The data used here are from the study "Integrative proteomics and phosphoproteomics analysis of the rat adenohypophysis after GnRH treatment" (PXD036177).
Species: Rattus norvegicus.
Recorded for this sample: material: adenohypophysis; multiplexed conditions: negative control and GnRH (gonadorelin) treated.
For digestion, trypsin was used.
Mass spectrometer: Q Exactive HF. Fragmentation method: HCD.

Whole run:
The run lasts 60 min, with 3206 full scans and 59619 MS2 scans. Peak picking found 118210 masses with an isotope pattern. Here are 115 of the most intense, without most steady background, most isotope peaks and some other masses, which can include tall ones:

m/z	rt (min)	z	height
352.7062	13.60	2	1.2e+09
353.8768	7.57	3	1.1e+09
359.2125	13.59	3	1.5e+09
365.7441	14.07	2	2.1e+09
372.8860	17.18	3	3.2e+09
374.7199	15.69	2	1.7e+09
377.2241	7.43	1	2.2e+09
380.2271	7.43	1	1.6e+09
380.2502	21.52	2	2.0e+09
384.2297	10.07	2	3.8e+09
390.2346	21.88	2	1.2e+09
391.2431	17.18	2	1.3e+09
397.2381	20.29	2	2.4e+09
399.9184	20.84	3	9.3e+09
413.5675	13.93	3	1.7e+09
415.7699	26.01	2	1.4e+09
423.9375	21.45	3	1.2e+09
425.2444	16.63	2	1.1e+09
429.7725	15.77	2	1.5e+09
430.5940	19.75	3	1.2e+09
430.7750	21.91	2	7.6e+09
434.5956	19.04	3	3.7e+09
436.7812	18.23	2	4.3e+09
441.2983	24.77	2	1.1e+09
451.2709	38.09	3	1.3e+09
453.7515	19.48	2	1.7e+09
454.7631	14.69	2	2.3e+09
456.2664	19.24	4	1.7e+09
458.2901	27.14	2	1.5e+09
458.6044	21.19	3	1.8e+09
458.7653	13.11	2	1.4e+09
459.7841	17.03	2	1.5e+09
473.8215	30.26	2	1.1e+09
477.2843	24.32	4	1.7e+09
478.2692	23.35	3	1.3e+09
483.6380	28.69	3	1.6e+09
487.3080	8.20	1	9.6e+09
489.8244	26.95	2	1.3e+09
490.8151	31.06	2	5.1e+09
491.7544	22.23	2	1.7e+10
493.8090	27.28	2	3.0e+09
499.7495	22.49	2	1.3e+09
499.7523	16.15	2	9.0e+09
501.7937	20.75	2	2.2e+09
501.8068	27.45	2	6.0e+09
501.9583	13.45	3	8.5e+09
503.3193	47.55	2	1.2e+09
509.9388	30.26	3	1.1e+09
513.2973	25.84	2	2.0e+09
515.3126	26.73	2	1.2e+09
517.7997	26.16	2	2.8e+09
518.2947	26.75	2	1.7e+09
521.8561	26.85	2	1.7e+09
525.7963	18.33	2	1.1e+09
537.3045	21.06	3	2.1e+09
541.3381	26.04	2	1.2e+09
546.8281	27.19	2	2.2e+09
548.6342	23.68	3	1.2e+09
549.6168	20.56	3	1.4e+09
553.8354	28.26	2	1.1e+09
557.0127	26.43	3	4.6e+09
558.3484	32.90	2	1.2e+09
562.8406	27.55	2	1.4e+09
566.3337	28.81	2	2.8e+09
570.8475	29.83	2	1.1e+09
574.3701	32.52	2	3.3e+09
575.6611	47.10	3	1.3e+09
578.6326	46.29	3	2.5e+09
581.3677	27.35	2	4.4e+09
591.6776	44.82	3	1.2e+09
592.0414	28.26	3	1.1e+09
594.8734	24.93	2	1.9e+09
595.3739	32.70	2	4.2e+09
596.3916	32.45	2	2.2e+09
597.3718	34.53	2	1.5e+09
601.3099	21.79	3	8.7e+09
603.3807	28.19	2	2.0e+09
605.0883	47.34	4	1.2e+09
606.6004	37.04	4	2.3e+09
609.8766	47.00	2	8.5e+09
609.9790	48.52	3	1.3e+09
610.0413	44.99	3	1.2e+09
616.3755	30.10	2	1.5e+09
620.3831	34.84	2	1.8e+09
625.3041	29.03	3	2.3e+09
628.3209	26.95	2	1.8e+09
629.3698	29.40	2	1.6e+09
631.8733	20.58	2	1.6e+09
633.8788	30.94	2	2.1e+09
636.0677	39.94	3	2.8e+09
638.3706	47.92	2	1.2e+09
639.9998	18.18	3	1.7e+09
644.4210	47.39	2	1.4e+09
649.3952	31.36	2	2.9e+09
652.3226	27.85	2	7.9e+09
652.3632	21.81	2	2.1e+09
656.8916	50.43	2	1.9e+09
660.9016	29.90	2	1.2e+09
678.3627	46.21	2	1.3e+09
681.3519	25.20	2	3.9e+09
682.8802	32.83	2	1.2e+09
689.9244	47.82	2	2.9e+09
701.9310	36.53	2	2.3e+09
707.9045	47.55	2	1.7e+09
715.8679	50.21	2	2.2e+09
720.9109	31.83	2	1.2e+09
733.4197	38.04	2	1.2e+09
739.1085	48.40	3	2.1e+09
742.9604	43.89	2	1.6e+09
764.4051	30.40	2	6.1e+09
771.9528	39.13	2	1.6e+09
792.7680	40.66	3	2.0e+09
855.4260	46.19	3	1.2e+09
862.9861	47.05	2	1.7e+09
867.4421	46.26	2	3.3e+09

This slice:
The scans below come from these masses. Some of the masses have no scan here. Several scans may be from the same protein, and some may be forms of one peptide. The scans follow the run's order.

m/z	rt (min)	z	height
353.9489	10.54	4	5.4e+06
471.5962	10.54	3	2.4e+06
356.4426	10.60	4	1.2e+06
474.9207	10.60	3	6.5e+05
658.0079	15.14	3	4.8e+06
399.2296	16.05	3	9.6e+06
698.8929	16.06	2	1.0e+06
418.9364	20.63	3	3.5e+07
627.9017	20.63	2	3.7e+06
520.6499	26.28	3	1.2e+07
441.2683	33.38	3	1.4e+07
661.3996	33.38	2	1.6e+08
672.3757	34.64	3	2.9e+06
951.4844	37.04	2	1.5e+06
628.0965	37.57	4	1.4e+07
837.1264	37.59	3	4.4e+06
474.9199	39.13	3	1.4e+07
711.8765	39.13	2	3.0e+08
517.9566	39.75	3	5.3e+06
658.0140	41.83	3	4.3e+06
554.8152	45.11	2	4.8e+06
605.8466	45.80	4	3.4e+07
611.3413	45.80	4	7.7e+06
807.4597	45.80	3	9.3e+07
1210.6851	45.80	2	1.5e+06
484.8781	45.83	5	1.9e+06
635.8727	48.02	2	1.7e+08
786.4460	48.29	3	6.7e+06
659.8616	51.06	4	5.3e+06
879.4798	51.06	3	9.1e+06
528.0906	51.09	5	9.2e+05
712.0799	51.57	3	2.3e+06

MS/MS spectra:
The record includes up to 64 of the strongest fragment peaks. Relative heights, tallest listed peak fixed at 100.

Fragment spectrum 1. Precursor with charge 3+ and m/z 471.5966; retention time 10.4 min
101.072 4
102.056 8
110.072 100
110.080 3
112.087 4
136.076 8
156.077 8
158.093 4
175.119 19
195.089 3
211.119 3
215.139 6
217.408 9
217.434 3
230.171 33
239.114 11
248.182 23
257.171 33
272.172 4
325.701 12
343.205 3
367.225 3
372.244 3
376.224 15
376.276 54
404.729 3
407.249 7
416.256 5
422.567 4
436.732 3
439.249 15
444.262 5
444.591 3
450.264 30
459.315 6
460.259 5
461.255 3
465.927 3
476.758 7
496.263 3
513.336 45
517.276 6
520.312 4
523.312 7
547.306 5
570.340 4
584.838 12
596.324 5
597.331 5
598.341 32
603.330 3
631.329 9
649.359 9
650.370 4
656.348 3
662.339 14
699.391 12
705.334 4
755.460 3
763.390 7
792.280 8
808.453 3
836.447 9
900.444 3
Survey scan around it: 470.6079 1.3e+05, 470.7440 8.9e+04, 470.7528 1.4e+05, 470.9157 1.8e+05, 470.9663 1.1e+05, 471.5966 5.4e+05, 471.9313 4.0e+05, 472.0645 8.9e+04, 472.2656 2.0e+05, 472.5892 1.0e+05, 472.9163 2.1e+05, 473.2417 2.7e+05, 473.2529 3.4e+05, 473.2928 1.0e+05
Peak annotations:
y1: 376.28
y2: 513.34
y2^2: 257.17
y3^2: 325.70
y4^2: 376.22
b3: 547.31
b4: 662.34
b5: 763.39
b6: 900.44
b4-CH4SO: 598.34
b5-CH4SO: 699.39
b6-CH4SO: 836.45
p-CH4SO^3: 450.26
internal-TH-CO: 211.12
internal-TH: 239.11
Imm-H: 110.07
cleaved tag: 230.17
Potential peptides:
1. [TMT6plex]-GM[Oxidation]LDTHHK[TMT6plex], 0.98

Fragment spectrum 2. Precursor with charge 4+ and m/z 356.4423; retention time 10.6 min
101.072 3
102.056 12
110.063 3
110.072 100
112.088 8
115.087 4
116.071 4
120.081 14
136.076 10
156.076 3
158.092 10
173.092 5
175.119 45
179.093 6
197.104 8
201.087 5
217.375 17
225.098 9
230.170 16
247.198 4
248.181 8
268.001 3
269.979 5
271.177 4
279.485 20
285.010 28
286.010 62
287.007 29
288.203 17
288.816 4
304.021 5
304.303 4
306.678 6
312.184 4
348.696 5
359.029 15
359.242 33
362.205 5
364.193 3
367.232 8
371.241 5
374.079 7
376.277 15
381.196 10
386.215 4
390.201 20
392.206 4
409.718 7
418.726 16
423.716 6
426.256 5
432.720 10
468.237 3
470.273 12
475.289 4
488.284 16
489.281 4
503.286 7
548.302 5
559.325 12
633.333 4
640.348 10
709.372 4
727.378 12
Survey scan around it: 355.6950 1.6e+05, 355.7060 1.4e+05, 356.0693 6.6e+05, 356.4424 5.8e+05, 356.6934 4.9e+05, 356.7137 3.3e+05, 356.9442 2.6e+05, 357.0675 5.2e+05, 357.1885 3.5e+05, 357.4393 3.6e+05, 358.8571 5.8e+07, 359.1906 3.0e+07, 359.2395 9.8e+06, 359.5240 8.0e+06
Peak annotations:
y1: 175.12
y2: 288.20
y3: 359.24
y4: 488.28
y5: 559.33
y6^2: 348.70
y7^2: 392.21
b1: 390.20
b2: 503.29
b3: 640.35
b4: 727.38
b4^2: 364.19
b5^2: 432.72
b5^3: 288.82
b6^2: 468.24
y1-NH3: 158.09
y2-NH3: 271.18
y4-H2O: 470.27
b4-H2O: 709.37
b5-H2O^2: 423.72
a1: 362.21
a2: 475.29
internal-AE-CO: 173.09
internal-HS-CO: 197.10
internal-AE: 201.09
internal-HS: 225.10
Imm-E: 102.06
Imm-H: 110.07
Imm-R-NH3: 112.09
cleaved tag: 230.17
Potential peptides:
1. [TMT6plex]-C[Carbamidomethyl]LHSHAEALR, 0.99

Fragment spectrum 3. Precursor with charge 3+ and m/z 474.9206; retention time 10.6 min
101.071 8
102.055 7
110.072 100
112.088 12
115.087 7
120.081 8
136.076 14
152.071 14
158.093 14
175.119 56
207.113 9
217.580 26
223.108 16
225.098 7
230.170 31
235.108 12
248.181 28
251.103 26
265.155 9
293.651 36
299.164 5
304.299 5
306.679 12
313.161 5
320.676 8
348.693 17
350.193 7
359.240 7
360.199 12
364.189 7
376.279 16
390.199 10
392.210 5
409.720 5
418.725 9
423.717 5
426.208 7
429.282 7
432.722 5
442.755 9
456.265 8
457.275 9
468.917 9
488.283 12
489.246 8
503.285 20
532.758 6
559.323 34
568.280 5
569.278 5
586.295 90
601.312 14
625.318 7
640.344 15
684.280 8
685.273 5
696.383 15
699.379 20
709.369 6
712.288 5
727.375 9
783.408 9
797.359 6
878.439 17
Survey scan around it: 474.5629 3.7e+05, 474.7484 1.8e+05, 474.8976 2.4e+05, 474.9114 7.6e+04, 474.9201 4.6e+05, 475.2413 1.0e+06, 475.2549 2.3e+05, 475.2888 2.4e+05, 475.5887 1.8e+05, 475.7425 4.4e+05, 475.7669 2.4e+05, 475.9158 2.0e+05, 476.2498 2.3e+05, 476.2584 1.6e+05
Same neutral mass as scan 2, at another charge and at about the same time. The peaks in common include that scan's b4^2, b5^2, y1, y3, y4, y5, y6^2 and y7^2.
Peak annotations:
y1: 175.12
y3: 359.24
y4: 488.28
y5: 559.32
y6: 696.38
y6^2: 348.69
y7: 783.41
y7^2: 392.21
b1: 390.20
b2: 503.29
b3: 640.34
b3^2: 320.68
b4: 727.38
b4^2: 364.19
b5^2: 432.72
b7^2: 532.76
b8^2: 568.28
y1-NH3: 158.09
b4-H2O: 709.37
b5-H2O^2: 423.72
a4: 699.38
p-H2O^3: 468.92
Imm-E: 102.06
Imm-H: 110.07
Imm-R-NH3: 112.09
cleaved tag: 230.17
Potential peptides:
1. [TMT6plex]-C[Carbamidomethyl]LHSHAEALR, 0.99

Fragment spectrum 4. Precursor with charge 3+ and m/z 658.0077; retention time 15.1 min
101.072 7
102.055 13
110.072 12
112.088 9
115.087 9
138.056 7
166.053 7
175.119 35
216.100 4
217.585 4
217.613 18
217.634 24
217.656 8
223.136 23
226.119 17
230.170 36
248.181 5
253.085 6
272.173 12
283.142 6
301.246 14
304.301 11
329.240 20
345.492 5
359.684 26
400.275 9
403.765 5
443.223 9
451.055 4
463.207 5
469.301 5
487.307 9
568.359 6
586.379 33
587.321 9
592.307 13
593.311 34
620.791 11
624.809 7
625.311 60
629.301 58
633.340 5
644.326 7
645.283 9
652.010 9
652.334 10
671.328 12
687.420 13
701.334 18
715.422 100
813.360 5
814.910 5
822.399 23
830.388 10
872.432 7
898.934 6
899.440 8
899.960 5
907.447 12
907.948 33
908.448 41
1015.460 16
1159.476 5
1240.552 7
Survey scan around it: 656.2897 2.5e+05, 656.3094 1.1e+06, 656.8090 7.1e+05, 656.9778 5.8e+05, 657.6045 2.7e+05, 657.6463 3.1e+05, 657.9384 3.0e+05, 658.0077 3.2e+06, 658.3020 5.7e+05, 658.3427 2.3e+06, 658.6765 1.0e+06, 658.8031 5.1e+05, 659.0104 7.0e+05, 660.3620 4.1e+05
Peak annotations:
y1: 175.12
y3^2: 223.14
y6^2: 359.68
y11^2: 629.30
y15^2: 822.40
b1: 329.24
b2: 400.28
b3: 487.31
b4: 586.38
b5: 715.42
y6-NH3: 701.33
y7-NH3: 830.39
y9-NH3: 1015.46
y11-NH3^2: 620.79
b3-H2O: 469.30
a1: 301.25
p-H2O^3: 652.01
p-NH3^3: 652.33
internal-PQ: 226.12
internal-PQG: 283.14
Imm-Q: 101.07
Imm-E: 102.06
Imm-R-NH3: 112.09
cleaved tag: 230.17
Potential peptides:
1. [TMT6plex]-VASVEPQGQEGSENRR, 0.99

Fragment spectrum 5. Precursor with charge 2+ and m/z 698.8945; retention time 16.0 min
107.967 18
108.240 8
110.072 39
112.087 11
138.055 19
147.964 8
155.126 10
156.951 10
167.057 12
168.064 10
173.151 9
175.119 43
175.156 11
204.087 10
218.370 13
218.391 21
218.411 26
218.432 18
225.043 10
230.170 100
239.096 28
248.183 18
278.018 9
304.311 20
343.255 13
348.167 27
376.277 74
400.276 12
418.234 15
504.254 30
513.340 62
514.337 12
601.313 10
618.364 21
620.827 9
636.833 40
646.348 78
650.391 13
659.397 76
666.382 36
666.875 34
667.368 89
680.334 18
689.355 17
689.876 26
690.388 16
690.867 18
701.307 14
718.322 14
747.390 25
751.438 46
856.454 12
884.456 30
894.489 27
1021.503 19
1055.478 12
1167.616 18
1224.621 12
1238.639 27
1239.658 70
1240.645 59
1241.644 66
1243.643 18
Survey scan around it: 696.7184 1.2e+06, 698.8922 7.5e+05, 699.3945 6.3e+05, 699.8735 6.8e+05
Compared with scan 1, the neutral mass is about 15.99 Da lighter. Shared peaks include that scan's y1 and y2. Shifted by that mass: scan 1's b4 to 646.35, b5 to 747.39, b6 to 884.46.
Peak annotations:
y1: 376.28
y2: 513.34
y3: 650.39
y4: 751.44
b2: 418.23
b4: 646.35
b5: 747.39
b6: 884.46
b7: 1021.50
a6: 856.45
p-H2O^2: 689.88
p-NH3^2: 690.39
Imm-H: 110.07
cleaved tag: 230.17
Potential peptides:
1. [TMT6plex]-GMLDTHHK[TMT6plex], 0.95

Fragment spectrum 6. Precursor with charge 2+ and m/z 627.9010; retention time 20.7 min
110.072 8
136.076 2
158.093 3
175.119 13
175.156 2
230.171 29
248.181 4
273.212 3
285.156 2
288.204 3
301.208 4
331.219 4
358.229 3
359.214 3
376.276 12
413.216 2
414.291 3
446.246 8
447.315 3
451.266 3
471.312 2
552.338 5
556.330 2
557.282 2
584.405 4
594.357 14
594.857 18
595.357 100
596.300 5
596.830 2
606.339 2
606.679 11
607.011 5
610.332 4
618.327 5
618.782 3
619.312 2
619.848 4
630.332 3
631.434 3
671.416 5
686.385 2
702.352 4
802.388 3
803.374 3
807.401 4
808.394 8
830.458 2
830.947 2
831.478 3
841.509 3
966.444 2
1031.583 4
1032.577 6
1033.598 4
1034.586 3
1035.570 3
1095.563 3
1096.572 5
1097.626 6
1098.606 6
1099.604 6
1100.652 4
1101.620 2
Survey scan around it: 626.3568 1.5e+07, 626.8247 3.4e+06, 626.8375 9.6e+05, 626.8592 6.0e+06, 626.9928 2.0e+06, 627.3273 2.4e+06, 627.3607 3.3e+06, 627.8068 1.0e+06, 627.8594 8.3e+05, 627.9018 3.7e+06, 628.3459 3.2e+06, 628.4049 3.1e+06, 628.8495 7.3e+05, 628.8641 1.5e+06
Peak annotations:
y1: 376.28
y2: 447.32
y6: 841.51
b1: 301.21
b2: 414.29
b3: 471.31
b4: 584.41
a1: 273.21
Imm-H: 110.07
cleaved tag: 230.17
Potential peptides:
1. [TMT6plex]-ALGISHAK[TMT6plex], 0.90

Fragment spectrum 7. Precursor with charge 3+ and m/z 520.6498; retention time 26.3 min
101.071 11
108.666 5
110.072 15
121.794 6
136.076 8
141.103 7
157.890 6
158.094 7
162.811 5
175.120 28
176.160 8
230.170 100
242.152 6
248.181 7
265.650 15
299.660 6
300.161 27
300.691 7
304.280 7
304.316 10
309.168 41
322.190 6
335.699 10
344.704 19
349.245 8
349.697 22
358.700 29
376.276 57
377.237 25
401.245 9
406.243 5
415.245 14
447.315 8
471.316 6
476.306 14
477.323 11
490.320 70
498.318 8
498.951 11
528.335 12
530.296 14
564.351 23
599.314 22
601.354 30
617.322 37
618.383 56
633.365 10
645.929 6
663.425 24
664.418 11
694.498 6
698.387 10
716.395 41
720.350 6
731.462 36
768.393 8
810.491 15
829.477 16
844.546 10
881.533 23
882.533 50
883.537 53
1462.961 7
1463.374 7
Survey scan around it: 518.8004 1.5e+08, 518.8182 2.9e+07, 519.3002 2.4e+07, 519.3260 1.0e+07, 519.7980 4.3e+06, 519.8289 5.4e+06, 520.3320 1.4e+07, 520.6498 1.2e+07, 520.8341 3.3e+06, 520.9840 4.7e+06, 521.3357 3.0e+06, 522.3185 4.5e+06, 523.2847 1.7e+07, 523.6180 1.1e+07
Peak annotations:
y1: 376.28
y2: 490.32
y3: 618.38
y4: 731.46
y5: 844.55
b2: 530.30
b2^2: 265.65
b3: 617.32
b3^2: 309.17
b4: 716.40
b4^2: 358.70
b5: 829.48
b5^2: 415.25
y3-NH3: 601.35
b3-H2O: 599.31
b3-H2O^2: 300.16
b4-H2O: 698.39
b4-H2O^2: 349.70
b5-H2O^2: 406.24
internal-LQ: 242.15
Imm-Q: 101.07
Imm-H: 110.07
Imm-Y: 136.08
cleaved tag: 230.17
Potential peptides:
1. [TMT6plex]-YHSVILQNK[TMT6plex], 0.99

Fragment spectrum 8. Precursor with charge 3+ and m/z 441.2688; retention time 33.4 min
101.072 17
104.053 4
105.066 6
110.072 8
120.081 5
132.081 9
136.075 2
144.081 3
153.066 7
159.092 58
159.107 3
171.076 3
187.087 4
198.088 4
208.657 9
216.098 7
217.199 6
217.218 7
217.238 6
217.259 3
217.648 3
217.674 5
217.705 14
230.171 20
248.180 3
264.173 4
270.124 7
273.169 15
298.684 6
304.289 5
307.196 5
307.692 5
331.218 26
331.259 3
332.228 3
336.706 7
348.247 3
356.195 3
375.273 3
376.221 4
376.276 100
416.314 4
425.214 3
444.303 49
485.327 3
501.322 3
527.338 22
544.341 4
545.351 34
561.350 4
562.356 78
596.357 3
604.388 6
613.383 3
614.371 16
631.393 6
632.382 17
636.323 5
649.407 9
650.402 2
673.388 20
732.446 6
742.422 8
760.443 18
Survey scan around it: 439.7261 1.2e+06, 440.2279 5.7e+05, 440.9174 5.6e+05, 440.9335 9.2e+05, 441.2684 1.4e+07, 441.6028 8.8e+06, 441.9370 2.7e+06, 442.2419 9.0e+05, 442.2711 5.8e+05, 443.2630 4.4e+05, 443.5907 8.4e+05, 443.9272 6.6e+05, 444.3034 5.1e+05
Peak annotations:
y1: 376.28
y2: 562.36
b1: 331.22
b2: 444.30
b3: 545.35
b4: 632.38
b5: 760.44
y2-H2O: 544.34
y2-NH3^2: 273.17
y3-NH3: 673.39
b3-H2O: 527.34
b4-H2O: 614.37
a4: 604.39
a5: 732.45
internal-SQ-H2O: 198.09
internal-SQ: 216.10
Imm-Q: 101.07
Imm-W: 159.09
cleaved tag: 230.17
Potential peptides:
1. [TMT6plex]-TITSQWK[TMT6plex], 0.95
2. [TMT6plex]-TLTSQWK[TMT6plex], 0.05

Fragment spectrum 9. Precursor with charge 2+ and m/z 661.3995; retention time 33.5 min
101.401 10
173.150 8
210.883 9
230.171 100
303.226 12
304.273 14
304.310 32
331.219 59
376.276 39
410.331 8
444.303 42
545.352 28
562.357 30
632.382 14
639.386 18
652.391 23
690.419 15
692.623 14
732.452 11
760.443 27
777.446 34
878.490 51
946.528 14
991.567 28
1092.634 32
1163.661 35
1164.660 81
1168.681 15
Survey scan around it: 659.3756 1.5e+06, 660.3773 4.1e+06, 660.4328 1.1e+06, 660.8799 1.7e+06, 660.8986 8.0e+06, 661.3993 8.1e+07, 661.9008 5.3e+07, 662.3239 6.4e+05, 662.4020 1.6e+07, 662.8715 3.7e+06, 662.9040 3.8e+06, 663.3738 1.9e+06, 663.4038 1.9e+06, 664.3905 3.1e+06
Same neutral mass as scan 8, at another charge and at about the same time. The peaks in common include that scan's b1, b2, b3, b4, b5, y1 and y2.
Peak annotations:
y1: 376.28
y2: 562.36
y3: 690.42
y4: 777.45
y5: 878.49
b1: 331.22
b2: 444.30
b3: 545.35
b4: 632.38
b5: 760.44
b6: 946.53
a1: 303.23
a5: 732.45
p-H2O^2: 652.39
cleaved tag: 230.17
Potential peptides:
1. [TMT6plex]-TITSQWK[TMT6plex], 0.95
2. [TMT6plex]-TLTSQWK[TMT6plex], 0.05

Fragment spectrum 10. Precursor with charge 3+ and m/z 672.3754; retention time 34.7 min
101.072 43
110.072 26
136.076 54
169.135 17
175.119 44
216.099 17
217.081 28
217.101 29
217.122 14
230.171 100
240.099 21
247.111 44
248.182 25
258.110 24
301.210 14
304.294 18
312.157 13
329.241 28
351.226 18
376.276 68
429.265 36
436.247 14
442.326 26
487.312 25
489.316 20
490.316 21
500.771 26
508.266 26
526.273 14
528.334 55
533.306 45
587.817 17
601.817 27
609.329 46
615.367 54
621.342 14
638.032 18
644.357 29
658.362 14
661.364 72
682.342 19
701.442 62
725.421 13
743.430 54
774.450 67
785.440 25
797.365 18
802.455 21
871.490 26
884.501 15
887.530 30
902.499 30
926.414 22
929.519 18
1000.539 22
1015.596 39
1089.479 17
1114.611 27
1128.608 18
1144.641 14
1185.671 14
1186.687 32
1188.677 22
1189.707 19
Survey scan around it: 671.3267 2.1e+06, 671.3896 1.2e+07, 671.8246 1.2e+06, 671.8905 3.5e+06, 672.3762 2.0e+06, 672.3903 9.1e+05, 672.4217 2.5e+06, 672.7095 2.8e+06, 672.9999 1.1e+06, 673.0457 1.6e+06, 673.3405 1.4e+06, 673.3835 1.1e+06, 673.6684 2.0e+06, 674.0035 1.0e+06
Peak annotations:
y1: 175.12
y5: 533.31
y6: 661.36
y7: 774.45
y8: 887.53
y9: 1015.60
y10: 1144.64
b1: 301.21
b2: 429.27
b3: 528.33
b4: 615.37
b5: 743.43
b6: 871.49
b7: 1000.54
b5-H2O: 725.42
Imm-Q: 101.07
cleaved tag: 230.17
Potential peptides:
1. [TMT6plex]-AQVSQQQ[Deamidated]QLLQSTAVR, 0.90

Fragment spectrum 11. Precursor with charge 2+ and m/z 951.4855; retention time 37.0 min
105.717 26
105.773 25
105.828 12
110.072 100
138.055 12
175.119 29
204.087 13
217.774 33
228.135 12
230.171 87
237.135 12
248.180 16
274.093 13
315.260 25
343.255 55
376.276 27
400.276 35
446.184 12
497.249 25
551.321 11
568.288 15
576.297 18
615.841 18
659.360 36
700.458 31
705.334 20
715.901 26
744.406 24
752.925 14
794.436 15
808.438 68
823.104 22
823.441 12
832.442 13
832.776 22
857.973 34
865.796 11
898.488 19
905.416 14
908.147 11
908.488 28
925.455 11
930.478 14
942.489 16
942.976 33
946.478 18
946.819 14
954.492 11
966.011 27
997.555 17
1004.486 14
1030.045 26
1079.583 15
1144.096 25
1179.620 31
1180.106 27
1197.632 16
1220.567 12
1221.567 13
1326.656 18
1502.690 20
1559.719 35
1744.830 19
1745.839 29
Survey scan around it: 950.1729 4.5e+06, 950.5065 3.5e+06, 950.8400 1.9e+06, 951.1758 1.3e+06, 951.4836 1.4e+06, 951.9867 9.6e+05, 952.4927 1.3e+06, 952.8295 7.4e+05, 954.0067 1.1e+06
Peak annotations:
y1: 175.12
y4: 576.30
y5: 705.33
y7: 905.42
y8: 1004.49
y10: 1220.57
y13: 1502.69
y14: 1559.72
b1: 343.26
b2: 400.28
b7: 898.49
b8: 997.56
b10: 1197.63
y3-NH3: 446.18
b10-H2O: 1179.62
a1: 315.26
p-H2O^2: 942.49
p-NH3^2: 942.98
cleaved tag: 230.17
y10+i: 1221.57
Potential peptides:
1. [TMT6plex]-LGPGQSEVAEELC[Carbamidomethyl]QR, 0.99

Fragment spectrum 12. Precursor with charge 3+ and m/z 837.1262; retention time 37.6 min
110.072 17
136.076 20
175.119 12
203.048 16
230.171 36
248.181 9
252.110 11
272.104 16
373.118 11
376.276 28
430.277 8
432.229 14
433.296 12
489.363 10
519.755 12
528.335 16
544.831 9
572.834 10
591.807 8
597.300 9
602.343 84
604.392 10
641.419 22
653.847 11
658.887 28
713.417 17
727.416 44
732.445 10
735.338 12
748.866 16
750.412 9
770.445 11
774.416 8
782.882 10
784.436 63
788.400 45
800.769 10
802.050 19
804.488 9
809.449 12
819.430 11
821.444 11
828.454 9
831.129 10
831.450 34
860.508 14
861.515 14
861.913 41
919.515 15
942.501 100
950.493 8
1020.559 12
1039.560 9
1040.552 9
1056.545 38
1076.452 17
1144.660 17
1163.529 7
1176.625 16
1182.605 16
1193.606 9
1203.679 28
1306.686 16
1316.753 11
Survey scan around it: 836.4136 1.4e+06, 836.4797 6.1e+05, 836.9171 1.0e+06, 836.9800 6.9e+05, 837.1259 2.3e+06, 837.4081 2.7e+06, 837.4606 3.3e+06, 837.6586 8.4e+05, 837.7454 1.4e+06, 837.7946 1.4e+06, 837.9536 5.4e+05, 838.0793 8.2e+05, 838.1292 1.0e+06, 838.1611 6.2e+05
Peak annotations:
y1: 175.12
y4: 430.28
y7: 774.42
y9: 942.50
y10: 1056.55
y11: 1193.61
y11^2: 597.30
y12: 1306.69
y12^2: 653.85
b2: 432.23
b5^2: 544.83
b6: 1203.68
b6^2: 602.34
b7: 1316.75
b7^2: 658.89
b8^2: 727.42
b9^2: 784.44
b14^2: 1040.55
p-H2O^3: 831.13
p-NH3^3: 831.45
internal-HN: 252.11
Imm-H: 110.07
cleaved tag: 230.17
Potential peptides:
1. [TMT6plex]-SDK[TMT6plex]WIDIHNPATNEVVGR, 0.99

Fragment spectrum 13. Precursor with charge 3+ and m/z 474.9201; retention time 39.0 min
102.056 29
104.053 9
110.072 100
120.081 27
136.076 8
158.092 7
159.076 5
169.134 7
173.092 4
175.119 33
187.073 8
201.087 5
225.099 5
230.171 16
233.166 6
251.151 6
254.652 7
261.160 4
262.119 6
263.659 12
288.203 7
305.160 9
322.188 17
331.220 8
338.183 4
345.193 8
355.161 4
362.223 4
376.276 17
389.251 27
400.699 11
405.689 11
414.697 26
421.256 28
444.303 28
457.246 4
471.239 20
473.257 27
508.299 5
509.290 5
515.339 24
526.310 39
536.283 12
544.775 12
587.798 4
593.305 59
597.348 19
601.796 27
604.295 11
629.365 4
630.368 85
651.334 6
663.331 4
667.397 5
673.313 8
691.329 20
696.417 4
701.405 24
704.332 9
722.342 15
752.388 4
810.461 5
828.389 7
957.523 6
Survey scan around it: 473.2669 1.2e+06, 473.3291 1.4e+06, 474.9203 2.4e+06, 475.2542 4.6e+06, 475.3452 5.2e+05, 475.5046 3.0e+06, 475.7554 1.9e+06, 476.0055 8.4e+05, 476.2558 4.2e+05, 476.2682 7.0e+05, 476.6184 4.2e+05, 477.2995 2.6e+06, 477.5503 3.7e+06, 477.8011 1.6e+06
Peak annotations:
y1: 175.12
y2: 322.19
y3: 421.26
y4: 536.28
y5: 593.31
y6: 722.34
b1: 331.22
b2: 444.30
b3: 515.34
b4: 630.37
b5: 701.41
y1-NH3: 158.09
y2-NH3: 305.16
y6-H2O: 704.33
Imm-E: 102.06
Imm-F: 120.08
cleaved tag: 230.17
Potential peptides:
1. [TMT6plex]-TLADAEGDVFR, 0.99
Probable co-eluting peptide: [TMT6plex]-DQMSHLFNVAHTLR (4+, m/z 475.25): y2 288.20, y3 389.25, b2 473.26, y4 526.31, y5 597.35, b3 604.30, b4 691.33, y6 696.42, y7 810.46, b5 828.39, y8 957.52

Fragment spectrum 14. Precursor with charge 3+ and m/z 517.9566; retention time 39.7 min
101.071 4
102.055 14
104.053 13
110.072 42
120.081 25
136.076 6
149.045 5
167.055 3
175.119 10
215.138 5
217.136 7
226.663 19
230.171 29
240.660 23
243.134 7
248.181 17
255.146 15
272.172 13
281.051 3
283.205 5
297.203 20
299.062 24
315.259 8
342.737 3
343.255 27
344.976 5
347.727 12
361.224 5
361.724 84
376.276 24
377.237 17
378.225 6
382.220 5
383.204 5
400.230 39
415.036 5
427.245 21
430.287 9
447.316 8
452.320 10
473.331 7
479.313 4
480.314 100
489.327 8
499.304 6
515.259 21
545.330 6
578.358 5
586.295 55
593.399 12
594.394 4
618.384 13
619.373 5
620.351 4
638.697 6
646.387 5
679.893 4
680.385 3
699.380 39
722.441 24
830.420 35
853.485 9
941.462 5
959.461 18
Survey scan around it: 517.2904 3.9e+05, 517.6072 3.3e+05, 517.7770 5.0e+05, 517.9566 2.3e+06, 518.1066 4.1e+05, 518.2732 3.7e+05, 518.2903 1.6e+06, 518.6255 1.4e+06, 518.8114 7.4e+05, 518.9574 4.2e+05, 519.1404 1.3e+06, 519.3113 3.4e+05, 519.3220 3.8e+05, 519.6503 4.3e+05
Peak annotations:
y1: 175.12
y2: 272.17
y3: 400.23
y4: 515.26
y5: 586.30
y6: 699.38
y7: 830.42
y8: 959.46
b1: 343.26
b2: 480.31
b2^2: 240.66
b3: 593.40
b3^2: 297.20
b4: 722.44
b4^2: 361.72
b5: 853.49
b5^2: 427.25
y2-NH3: 255.15
y3-H2O: 382.22
y3-NH3: 383.20
a1: 315.26
a2: 452.32
internal-LE-CO: 215.14
internal-LE: 243.13
Imm-Q: 101.07
Imm-E: 102.06
Imm-M: 104.05
Imm-H: 110.07
cleaved tag: 230.17
Potential peptides:
1. [TMT6plex]-LHLEMLADQPR, 0.99

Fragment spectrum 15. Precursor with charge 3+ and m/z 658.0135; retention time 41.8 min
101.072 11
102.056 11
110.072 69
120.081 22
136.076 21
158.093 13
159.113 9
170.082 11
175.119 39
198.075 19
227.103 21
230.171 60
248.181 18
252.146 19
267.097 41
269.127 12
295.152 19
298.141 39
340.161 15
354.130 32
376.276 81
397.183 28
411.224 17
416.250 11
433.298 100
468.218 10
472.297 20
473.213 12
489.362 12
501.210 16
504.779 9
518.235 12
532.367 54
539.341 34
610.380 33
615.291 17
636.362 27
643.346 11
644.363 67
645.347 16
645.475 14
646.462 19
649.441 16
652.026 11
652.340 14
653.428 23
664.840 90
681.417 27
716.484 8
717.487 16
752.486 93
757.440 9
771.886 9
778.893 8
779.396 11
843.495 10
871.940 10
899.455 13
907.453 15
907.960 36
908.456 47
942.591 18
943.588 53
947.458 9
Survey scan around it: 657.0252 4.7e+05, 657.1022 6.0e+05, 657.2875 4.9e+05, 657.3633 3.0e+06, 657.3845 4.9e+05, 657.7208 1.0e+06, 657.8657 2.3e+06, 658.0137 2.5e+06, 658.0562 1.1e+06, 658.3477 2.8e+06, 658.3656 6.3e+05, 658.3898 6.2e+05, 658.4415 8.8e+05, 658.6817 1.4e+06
Peak annotations:
y1: 175.12
y12^2: 664.84
y14^2: 778.89
b1: 416.25
b3: 644.36
b4: 757.44
b6^2: 504.78
b11^2: 771.89
b14^2: 899.46
y1-NH3: 158.09
y9-NH3: 947.46
p-NH3^3: 652.34
Imm-H: 110.07
cleaved tag: 230.17
y14^2+i: 779.40
Potential peptides:
1. [TMT6plex]-WIDIHNPATNEVVGR, carrying a sodium ion in place of a proton (+21.982 Da) at an undetermined site, 0.35

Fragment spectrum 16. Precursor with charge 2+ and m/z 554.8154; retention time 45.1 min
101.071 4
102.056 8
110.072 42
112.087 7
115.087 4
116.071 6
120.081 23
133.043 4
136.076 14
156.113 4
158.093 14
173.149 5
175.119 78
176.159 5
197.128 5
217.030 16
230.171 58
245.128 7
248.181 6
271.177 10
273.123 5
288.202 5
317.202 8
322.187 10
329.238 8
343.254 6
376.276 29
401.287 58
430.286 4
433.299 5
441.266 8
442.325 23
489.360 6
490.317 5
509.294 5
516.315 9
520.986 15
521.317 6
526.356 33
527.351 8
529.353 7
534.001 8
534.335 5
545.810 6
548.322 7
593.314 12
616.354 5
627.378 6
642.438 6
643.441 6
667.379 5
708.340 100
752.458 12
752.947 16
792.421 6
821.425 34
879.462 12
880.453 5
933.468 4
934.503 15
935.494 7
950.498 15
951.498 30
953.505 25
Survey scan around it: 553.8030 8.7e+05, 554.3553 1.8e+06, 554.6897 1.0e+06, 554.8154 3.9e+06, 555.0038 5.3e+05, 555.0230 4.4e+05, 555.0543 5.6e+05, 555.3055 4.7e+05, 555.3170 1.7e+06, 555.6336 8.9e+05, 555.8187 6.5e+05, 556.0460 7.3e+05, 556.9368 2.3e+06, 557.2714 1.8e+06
Peak annotations:
y1: 175.12
y2: 288.20
y3: 401.29
y4: 516.32
y6: 792.42
b1: 317.20
b3: 593.31
b4: 708.34
b5: 821.43
b6: 934.50
y1-NH3: 158.09
y2-NH3: 271.18
p-H2O^2: 545.81
Imm-E: 102.06
Imm-R-NH3: 112.09
Imm-F: 120.08
cleaved tag: 230.17
Potential peptides:
1. [TMT6plex]-SFEDLLR, 0.95

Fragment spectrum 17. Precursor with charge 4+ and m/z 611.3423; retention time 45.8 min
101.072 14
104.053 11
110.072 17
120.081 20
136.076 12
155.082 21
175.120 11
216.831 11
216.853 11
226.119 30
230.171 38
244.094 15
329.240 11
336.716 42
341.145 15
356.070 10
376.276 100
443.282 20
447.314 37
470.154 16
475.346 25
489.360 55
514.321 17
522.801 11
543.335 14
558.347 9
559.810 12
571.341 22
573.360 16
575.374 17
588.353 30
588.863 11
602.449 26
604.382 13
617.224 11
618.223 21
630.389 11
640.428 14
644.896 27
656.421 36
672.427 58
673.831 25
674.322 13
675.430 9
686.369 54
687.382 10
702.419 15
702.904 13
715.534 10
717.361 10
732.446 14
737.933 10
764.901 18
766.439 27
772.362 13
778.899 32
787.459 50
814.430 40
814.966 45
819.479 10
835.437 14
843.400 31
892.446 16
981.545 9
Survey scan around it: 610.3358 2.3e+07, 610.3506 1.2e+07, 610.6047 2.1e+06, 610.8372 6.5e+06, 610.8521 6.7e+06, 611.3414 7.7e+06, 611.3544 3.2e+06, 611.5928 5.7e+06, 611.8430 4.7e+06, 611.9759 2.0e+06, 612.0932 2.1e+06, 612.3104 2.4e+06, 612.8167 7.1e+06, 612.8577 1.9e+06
Peak annotations: nothing assigned
Potential peptides: no confident match

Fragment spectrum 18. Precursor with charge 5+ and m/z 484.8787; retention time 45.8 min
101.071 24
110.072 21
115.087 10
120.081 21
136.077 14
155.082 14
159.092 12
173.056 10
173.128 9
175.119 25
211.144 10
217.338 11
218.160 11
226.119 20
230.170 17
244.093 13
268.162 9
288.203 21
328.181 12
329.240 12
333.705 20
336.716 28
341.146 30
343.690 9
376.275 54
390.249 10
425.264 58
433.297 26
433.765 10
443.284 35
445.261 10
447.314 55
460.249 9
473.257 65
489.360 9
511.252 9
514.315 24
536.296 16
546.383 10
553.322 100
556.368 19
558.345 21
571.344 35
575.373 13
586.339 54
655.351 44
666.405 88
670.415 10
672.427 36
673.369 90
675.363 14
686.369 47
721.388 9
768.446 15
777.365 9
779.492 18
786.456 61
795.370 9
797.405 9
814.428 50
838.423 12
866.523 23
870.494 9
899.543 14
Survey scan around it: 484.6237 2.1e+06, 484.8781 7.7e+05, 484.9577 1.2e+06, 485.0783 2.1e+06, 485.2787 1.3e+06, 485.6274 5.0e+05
Peak annotations:
y1: 376.28
y2: 447.31
y3: 575.37
y4: 672.43
y4^2: 336.72
b1: 329.24
b2: 443.28
b3: 514.32
b4: 571.34
b5: 686.37
b6: 814.43
y3-NH3: 558.35
b6-NH3: 797.41
internal-PGA: 226.12
internal-AGD: 244.09
internal-DQP: 341.15
internal-PGADLG: 511.25
Imm-Q: 101.07
cleaved tag: 230.17
Potential peptides:
1. [TMT6plex]-VNAGDQPGADLGPLITPQAK[TMT6plex], 0.99

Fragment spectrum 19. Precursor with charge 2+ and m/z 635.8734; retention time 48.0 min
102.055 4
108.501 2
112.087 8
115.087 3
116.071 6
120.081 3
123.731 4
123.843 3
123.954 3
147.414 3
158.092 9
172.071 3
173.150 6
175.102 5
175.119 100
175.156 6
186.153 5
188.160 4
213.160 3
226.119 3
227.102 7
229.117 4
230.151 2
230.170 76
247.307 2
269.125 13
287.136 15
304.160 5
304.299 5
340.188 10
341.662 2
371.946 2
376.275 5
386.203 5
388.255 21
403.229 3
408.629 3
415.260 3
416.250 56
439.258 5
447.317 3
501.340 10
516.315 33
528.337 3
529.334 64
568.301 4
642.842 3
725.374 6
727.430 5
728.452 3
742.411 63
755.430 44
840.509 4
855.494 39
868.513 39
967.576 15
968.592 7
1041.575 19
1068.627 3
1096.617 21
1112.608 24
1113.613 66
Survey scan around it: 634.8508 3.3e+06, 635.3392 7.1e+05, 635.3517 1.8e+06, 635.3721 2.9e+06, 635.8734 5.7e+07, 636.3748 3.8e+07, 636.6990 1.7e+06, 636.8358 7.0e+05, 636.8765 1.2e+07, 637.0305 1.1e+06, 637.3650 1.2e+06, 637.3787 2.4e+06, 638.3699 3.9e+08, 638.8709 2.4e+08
Peak annotations:
y1: 175.12
y2: 304.16
y3: 403.23
y4: 516.32
y6: 742.41
y7: 855.49
b1: 416.25
b2: 529.33
b4: 755.43
b5: 868.51
b6: 967.58
b7: 1096.62
y1-NH3: 158.09
y2-NH3: 287.14
y3-NH3: 386.20
a1: 388.26
a2: 501.34
a4: 727.43
a7: 1068.63
internal-LV: 213.16
internal-PE: 227.10
internal-VE: 229.12
internal-LPE: 340.19
internal-PELV: 439.26
internal-PELVE: 568.30
Imm-E: 102.06
Imm-R-NH3: 112.09
cleaved tag: 230.17
Potential peptides:
1. [TMT6plex]-WLPELVER, 0.99

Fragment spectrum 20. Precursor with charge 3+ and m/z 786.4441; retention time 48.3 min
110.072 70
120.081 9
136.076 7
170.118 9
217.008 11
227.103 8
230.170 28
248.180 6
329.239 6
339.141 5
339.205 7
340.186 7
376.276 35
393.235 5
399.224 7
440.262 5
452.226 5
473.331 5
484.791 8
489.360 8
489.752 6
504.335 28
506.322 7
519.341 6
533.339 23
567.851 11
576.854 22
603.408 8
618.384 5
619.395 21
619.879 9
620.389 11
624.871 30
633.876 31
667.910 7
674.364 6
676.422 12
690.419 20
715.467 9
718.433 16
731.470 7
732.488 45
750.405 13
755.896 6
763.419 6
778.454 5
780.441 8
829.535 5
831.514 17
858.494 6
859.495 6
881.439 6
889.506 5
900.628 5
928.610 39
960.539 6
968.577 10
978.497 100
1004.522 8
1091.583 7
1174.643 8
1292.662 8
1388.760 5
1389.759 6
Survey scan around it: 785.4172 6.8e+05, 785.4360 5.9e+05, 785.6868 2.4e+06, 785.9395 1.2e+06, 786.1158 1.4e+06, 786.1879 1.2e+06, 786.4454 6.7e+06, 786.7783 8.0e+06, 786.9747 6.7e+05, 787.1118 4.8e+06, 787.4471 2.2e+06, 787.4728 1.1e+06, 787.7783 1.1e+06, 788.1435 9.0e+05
Peak annotations:
y1: 376.28
y2: 504.34
y4: 750.41
y5: 881.44
y6: 978.50
y6^2: 489.75
y7: 1091.58
y9: 1292.66
b1: 393.24
b2: 506.32
b4: 732.49
b5: 829.54
b6: 928.61
b7^2: 533.34
b8^2: 576.85
b9^2: 633.88
b10^2: 690.42
y11-H2O^2: 755.90
b8-H2O^2: 567.85
b9-H2O^2: 624.87
p-H2O^3: 780.44
internal-HSN: 339.14
internal-HSNI: 452.23
Imm-H: 110.07
Imm-Y: 136.08
cleaved tag: 230.17
Potential peptides:
1. [TMT6plex]-YLILPVHSNIPMMDQK[TMT6plex], 0.99

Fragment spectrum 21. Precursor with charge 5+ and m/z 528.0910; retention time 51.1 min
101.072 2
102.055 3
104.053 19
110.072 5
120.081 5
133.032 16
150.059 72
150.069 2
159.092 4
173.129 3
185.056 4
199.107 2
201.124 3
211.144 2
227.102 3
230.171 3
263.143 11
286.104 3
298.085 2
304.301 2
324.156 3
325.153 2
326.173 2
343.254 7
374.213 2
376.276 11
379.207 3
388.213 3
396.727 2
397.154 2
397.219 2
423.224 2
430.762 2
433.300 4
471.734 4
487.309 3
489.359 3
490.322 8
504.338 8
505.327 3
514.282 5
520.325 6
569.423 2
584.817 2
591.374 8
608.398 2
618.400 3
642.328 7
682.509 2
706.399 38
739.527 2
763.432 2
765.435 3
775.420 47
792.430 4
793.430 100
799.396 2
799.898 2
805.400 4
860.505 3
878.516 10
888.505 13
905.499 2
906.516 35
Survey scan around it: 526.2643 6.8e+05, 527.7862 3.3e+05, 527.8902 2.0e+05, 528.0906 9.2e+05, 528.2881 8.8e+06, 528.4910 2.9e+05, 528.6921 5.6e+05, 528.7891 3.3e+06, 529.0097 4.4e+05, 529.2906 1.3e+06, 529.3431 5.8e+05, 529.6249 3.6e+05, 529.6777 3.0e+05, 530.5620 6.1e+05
Peak annotations:
y1: 376.28
y2: 504.34
y7^2: 520.33
b5: 805.40
b6^2: 471.73
b8^2: 584.82
b9^2: 642.33
b11^2: 799.40
y2-NH3: 487.31
Imm-Q: 101.07
Imm-E: 102.06
Imm-M: 104.05
Imm-H: 110.07
Imm-W: 159.09
cleaved tag: 230.17
b11^2+i: 799.90
Potential peptides:
1. [TMT6plex]-TMDIDHILDWQPPEVIQK[TMT6plex], 0.90

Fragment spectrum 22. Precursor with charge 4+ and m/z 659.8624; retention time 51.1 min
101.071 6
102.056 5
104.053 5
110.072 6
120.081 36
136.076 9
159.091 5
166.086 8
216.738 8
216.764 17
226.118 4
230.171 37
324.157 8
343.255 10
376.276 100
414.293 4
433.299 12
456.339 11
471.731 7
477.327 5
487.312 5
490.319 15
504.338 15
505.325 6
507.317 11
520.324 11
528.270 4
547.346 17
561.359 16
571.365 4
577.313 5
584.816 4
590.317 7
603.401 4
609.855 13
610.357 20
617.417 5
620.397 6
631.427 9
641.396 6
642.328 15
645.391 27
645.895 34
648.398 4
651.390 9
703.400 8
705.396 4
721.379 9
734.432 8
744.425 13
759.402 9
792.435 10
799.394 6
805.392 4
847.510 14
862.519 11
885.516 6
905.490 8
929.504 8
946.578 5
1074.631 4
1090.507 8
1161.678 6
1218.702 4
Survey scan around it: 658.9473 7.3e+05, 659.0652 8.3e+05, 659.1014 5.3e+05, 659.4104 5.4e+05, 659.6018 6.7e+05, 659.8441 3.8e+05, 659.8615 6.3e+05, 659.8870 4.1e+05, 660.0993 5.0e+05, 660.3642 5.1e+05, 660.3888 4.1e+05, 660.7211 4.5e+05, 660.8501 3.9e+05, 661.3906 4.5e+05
Same neutral mass as scan 21, at another charge and at about the same time. Recurring here: that scan's b5, b6^2, b8^2, b9^2, b11^2, y1, y2 and y7^2.
Peak annotations:
y1: 376.28
y2: 504.34
y3: 617.42
y7^2: 520.32
b5: 805.39
b6^2: 471.73
b7^2: 528.27
b8^2: 584.82
b9^2: 642.33
b11^2: 799.39
y2-NH3: 487.31
internal-PPE: 324.16
Imm-Q: 101.07
Imm-E: 102.06
Imm-M: 104.05
Imm-H: 110.07
Imm-W: 159.09
cleaved tag: 230.17
Potential peptides:
1. [TMT6plex]-TMDIDHILDWQPPEVIQK[TMT6plex], 0.99

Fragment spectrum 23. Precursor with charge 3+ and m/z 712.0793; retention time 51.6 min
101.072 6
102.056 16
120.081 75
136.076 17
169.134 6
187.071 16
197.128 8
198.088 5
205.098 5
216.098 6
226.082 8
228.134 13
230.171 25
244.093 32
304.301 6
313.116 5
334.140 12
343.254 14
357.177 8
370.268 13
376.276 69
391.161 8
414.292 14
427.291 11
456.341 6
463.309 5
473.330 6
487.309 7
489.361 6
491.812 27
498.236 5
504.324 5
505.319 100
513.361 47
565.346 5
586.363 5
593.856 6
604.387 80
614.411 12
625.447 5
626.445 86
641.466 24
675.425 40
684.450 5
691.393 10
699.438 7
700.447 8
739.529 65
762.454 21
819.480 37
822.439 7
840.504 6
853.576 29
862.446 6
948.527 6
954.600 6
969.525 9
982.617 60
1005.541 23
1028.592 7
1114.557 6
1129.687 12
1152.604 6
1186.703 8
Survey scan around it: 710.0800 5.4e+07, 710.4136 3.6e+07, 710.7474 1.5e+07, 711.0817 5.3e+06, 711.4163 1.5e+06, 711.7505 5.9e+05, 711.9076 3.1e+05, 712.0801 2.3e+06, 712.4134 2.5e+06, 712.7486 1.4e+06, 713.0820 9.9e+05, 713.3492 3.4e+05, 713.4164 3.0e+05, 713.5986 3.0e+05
Peak annotations:
y1: 376.28
y2: 505.32
y3: 604.39
y4: 675.43
y5: 762.45
y6: 819.48
y7: 948.53
y8: 1005.54
y9: 1152.60
b1: 343.25
b2: 414.29
b3: 513.36
b4: 626.45
b5: 739.53
b6: 853.58
b7: 982.62
b8: 1129.69
b9: 1186.70
y2-H2O: 487.31
internal-GE: 187.07
internal-GSA-H2O: 198.09
internal-FG: 205.10
internal-GSA: 216.10
internal-NE-H2O: 226.08
internal-LN: 228.13
internal-NE: 244.09
internal-EFG: 334.14
internal-LNE: 357.18
internal-NEF: 391.16
Imm-E: 102.06
Imm-F: 120.08
cleaved tag: 230.17
Potential peptides:
1. [TMT6plex]-IAVILNEFGEGSAVEK[TMT6plex], 0.99

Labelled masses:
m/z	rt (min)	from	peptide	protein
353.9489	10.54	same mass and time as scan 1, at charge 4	[TMT6plex]-GM[Oxidation]LDTHHK[TMT6plex]	Eif5
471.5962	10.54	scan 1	[TMT6plex]-GM[Oxidation]LDTHHK[TMT6plex]	Eif5
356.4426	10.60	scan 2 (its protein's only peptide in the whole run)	[TMT6plex]-C[Carbamidomethyl]LHSHAEALR	Stab1 (rests on one peptide)
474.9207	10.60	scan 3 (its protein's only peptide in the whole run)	[TMT6plex]-C[Carbamidomethyl]LHSHAEALR	Stab1 (rests on one peptide)
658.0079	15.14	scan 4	[TMT6plex]-VASVEPQGQEGSENRR	Pde4dip
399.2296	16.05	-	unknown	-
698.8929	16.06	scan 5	[TMT6plex]-GMLDTHHK[TMT6plex]	Eif5
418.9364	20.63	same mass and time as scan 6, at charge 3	[TMT6plex]-ALGISHAK[TMT6plex]	Dhx30
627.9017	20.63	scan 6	[TMT6plex]-ALGISHAK[TMT6plex]	Dhx30
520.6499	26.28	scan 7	[TMT6plex]-YHSVILQNK[TMT6plex]	Prmt2
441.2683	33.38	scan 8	[TMT6plex]-TITSQWK[TMT6plex]	Aldh6a1
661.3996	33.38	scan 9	[TMT6plex]-TITSQWK[TMT6plex]	Aldh6a1
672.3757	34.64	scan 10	[TMT6plex]-AQVSQQQ[Deamidated]QLLQSTAVR	Pde4dip
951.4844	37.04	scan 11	[TMT6plex]-LGPGQSEVAEELC[Carbamidomethyl]QR	Pde4dip
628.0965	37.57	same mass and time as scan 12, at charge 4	[TMT6plex]-SDK[TMT6plex]WIDIHNPATNEVVGR	Aldh6a1
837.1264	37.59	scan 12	[TMT6plex]-SDK[TMT6plex]WIDIHNPATNEVVGR	Aldh6a1
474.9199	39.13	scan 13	[TMT6plex]-TLADAEGDVFR	Aldh6a1
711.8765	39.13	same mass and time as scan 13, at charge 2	[TMT6plex]-TLADAEGDVFR	Aldh6a1
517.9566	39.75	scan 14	[TMT6plex]-LHLEMLADQPR	Prmt2
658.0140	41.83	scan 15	[TMT6plex]-WIDIHNPATNEVVGR with a sodium ion in place of a proton (+21.982 Da); the site is not settled (only a guess)	Aldh6a1, if the peptide is right
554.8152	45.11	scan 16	[TMT6plex]-SFEDLLR	Pde4dip
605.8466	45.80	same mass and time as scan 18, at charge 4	[TMT6plex]-VNAGDQPGADLGPLITPQAK[TMT6plex]	Aldh6a1
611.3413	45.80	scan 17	unknown	-
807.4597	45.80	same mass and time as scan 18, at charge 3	[TMT6plex]-VNAGDQPGADLGPLITPQAK[TMT6plex]	Aldh6a1
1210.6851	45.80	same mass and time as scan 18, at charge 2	[TMT6plex]-VNAGDQPGADLGPLITPQAK[TMT6plex]	Aldh6a1
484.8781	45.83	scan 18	[TMT6plex]-VNAGDQPGADLGPLITPQAK[TMT6plex]	Aldh6a1
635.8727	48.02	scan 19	[TMT6plex]-WLPELVER	Aldh6a1
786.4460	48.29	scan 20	[TMT6plex]-YLILPVHSNIPMMDQK[TMT6plex]	Dhx30
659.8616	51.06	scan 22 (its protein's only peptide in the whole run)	[TMT6plex]-TMDIDHILDWQPPEVIQK[TMT6plex]	Sec14l3 (rests on one peptide)
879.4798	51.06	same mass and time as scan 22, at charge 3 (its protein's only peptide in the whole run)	[TMT6plex]-TMDIDHILDWQPPEVIQK[TMT6plex]	Sec14l3 (rests on one peptide)
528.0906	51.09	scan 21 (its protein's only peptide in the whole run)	[TMT6plex]-TMDIDHILDWQPPEVIQK[TMT6plex]	Sec14l3 (rests on one peptide)
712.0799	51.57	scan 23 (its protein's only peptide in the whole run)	[TMT6plex]-IAVILNEFGEGSAVEK[TMT6plex]	Zng1 (rests on one peptide)

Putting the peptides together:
- Scans 4, 10, 11 and 16: 4 peptides of Myomegalin (Pde4dip, Q9WUJ3). These scans cover residues 605-619, 843-858, 1511-1517 and 2262-2277 of its 2324 residues.
- Scans 6 and 20: 2 peptides of ATP-dependent RNA helicase DHX30 (Dhx30, Q5BJS0). These scans cover residues 64-71 and 699-714 of its 1194 residues.
- Scans 7 and 14: 2 peptides of Protein arginine methyltransferase 2 (Prmt2, Q6AYB9). These scans cover residues 141-151 and 155-163 of its 463 residues.
- Scans 8, 9, 12, 13, 18 and 19: 5 peptides of Methylmalonate-semialdehyde/malonate-semialdehyde dehydrogenase [acylating], mitochondrial (Aldh6a1, Q02253). These scans cover residues 53-70, 130-140, 332-339, 345-364 and 511-517 of its 535 residues. Scan 15 may belong here too.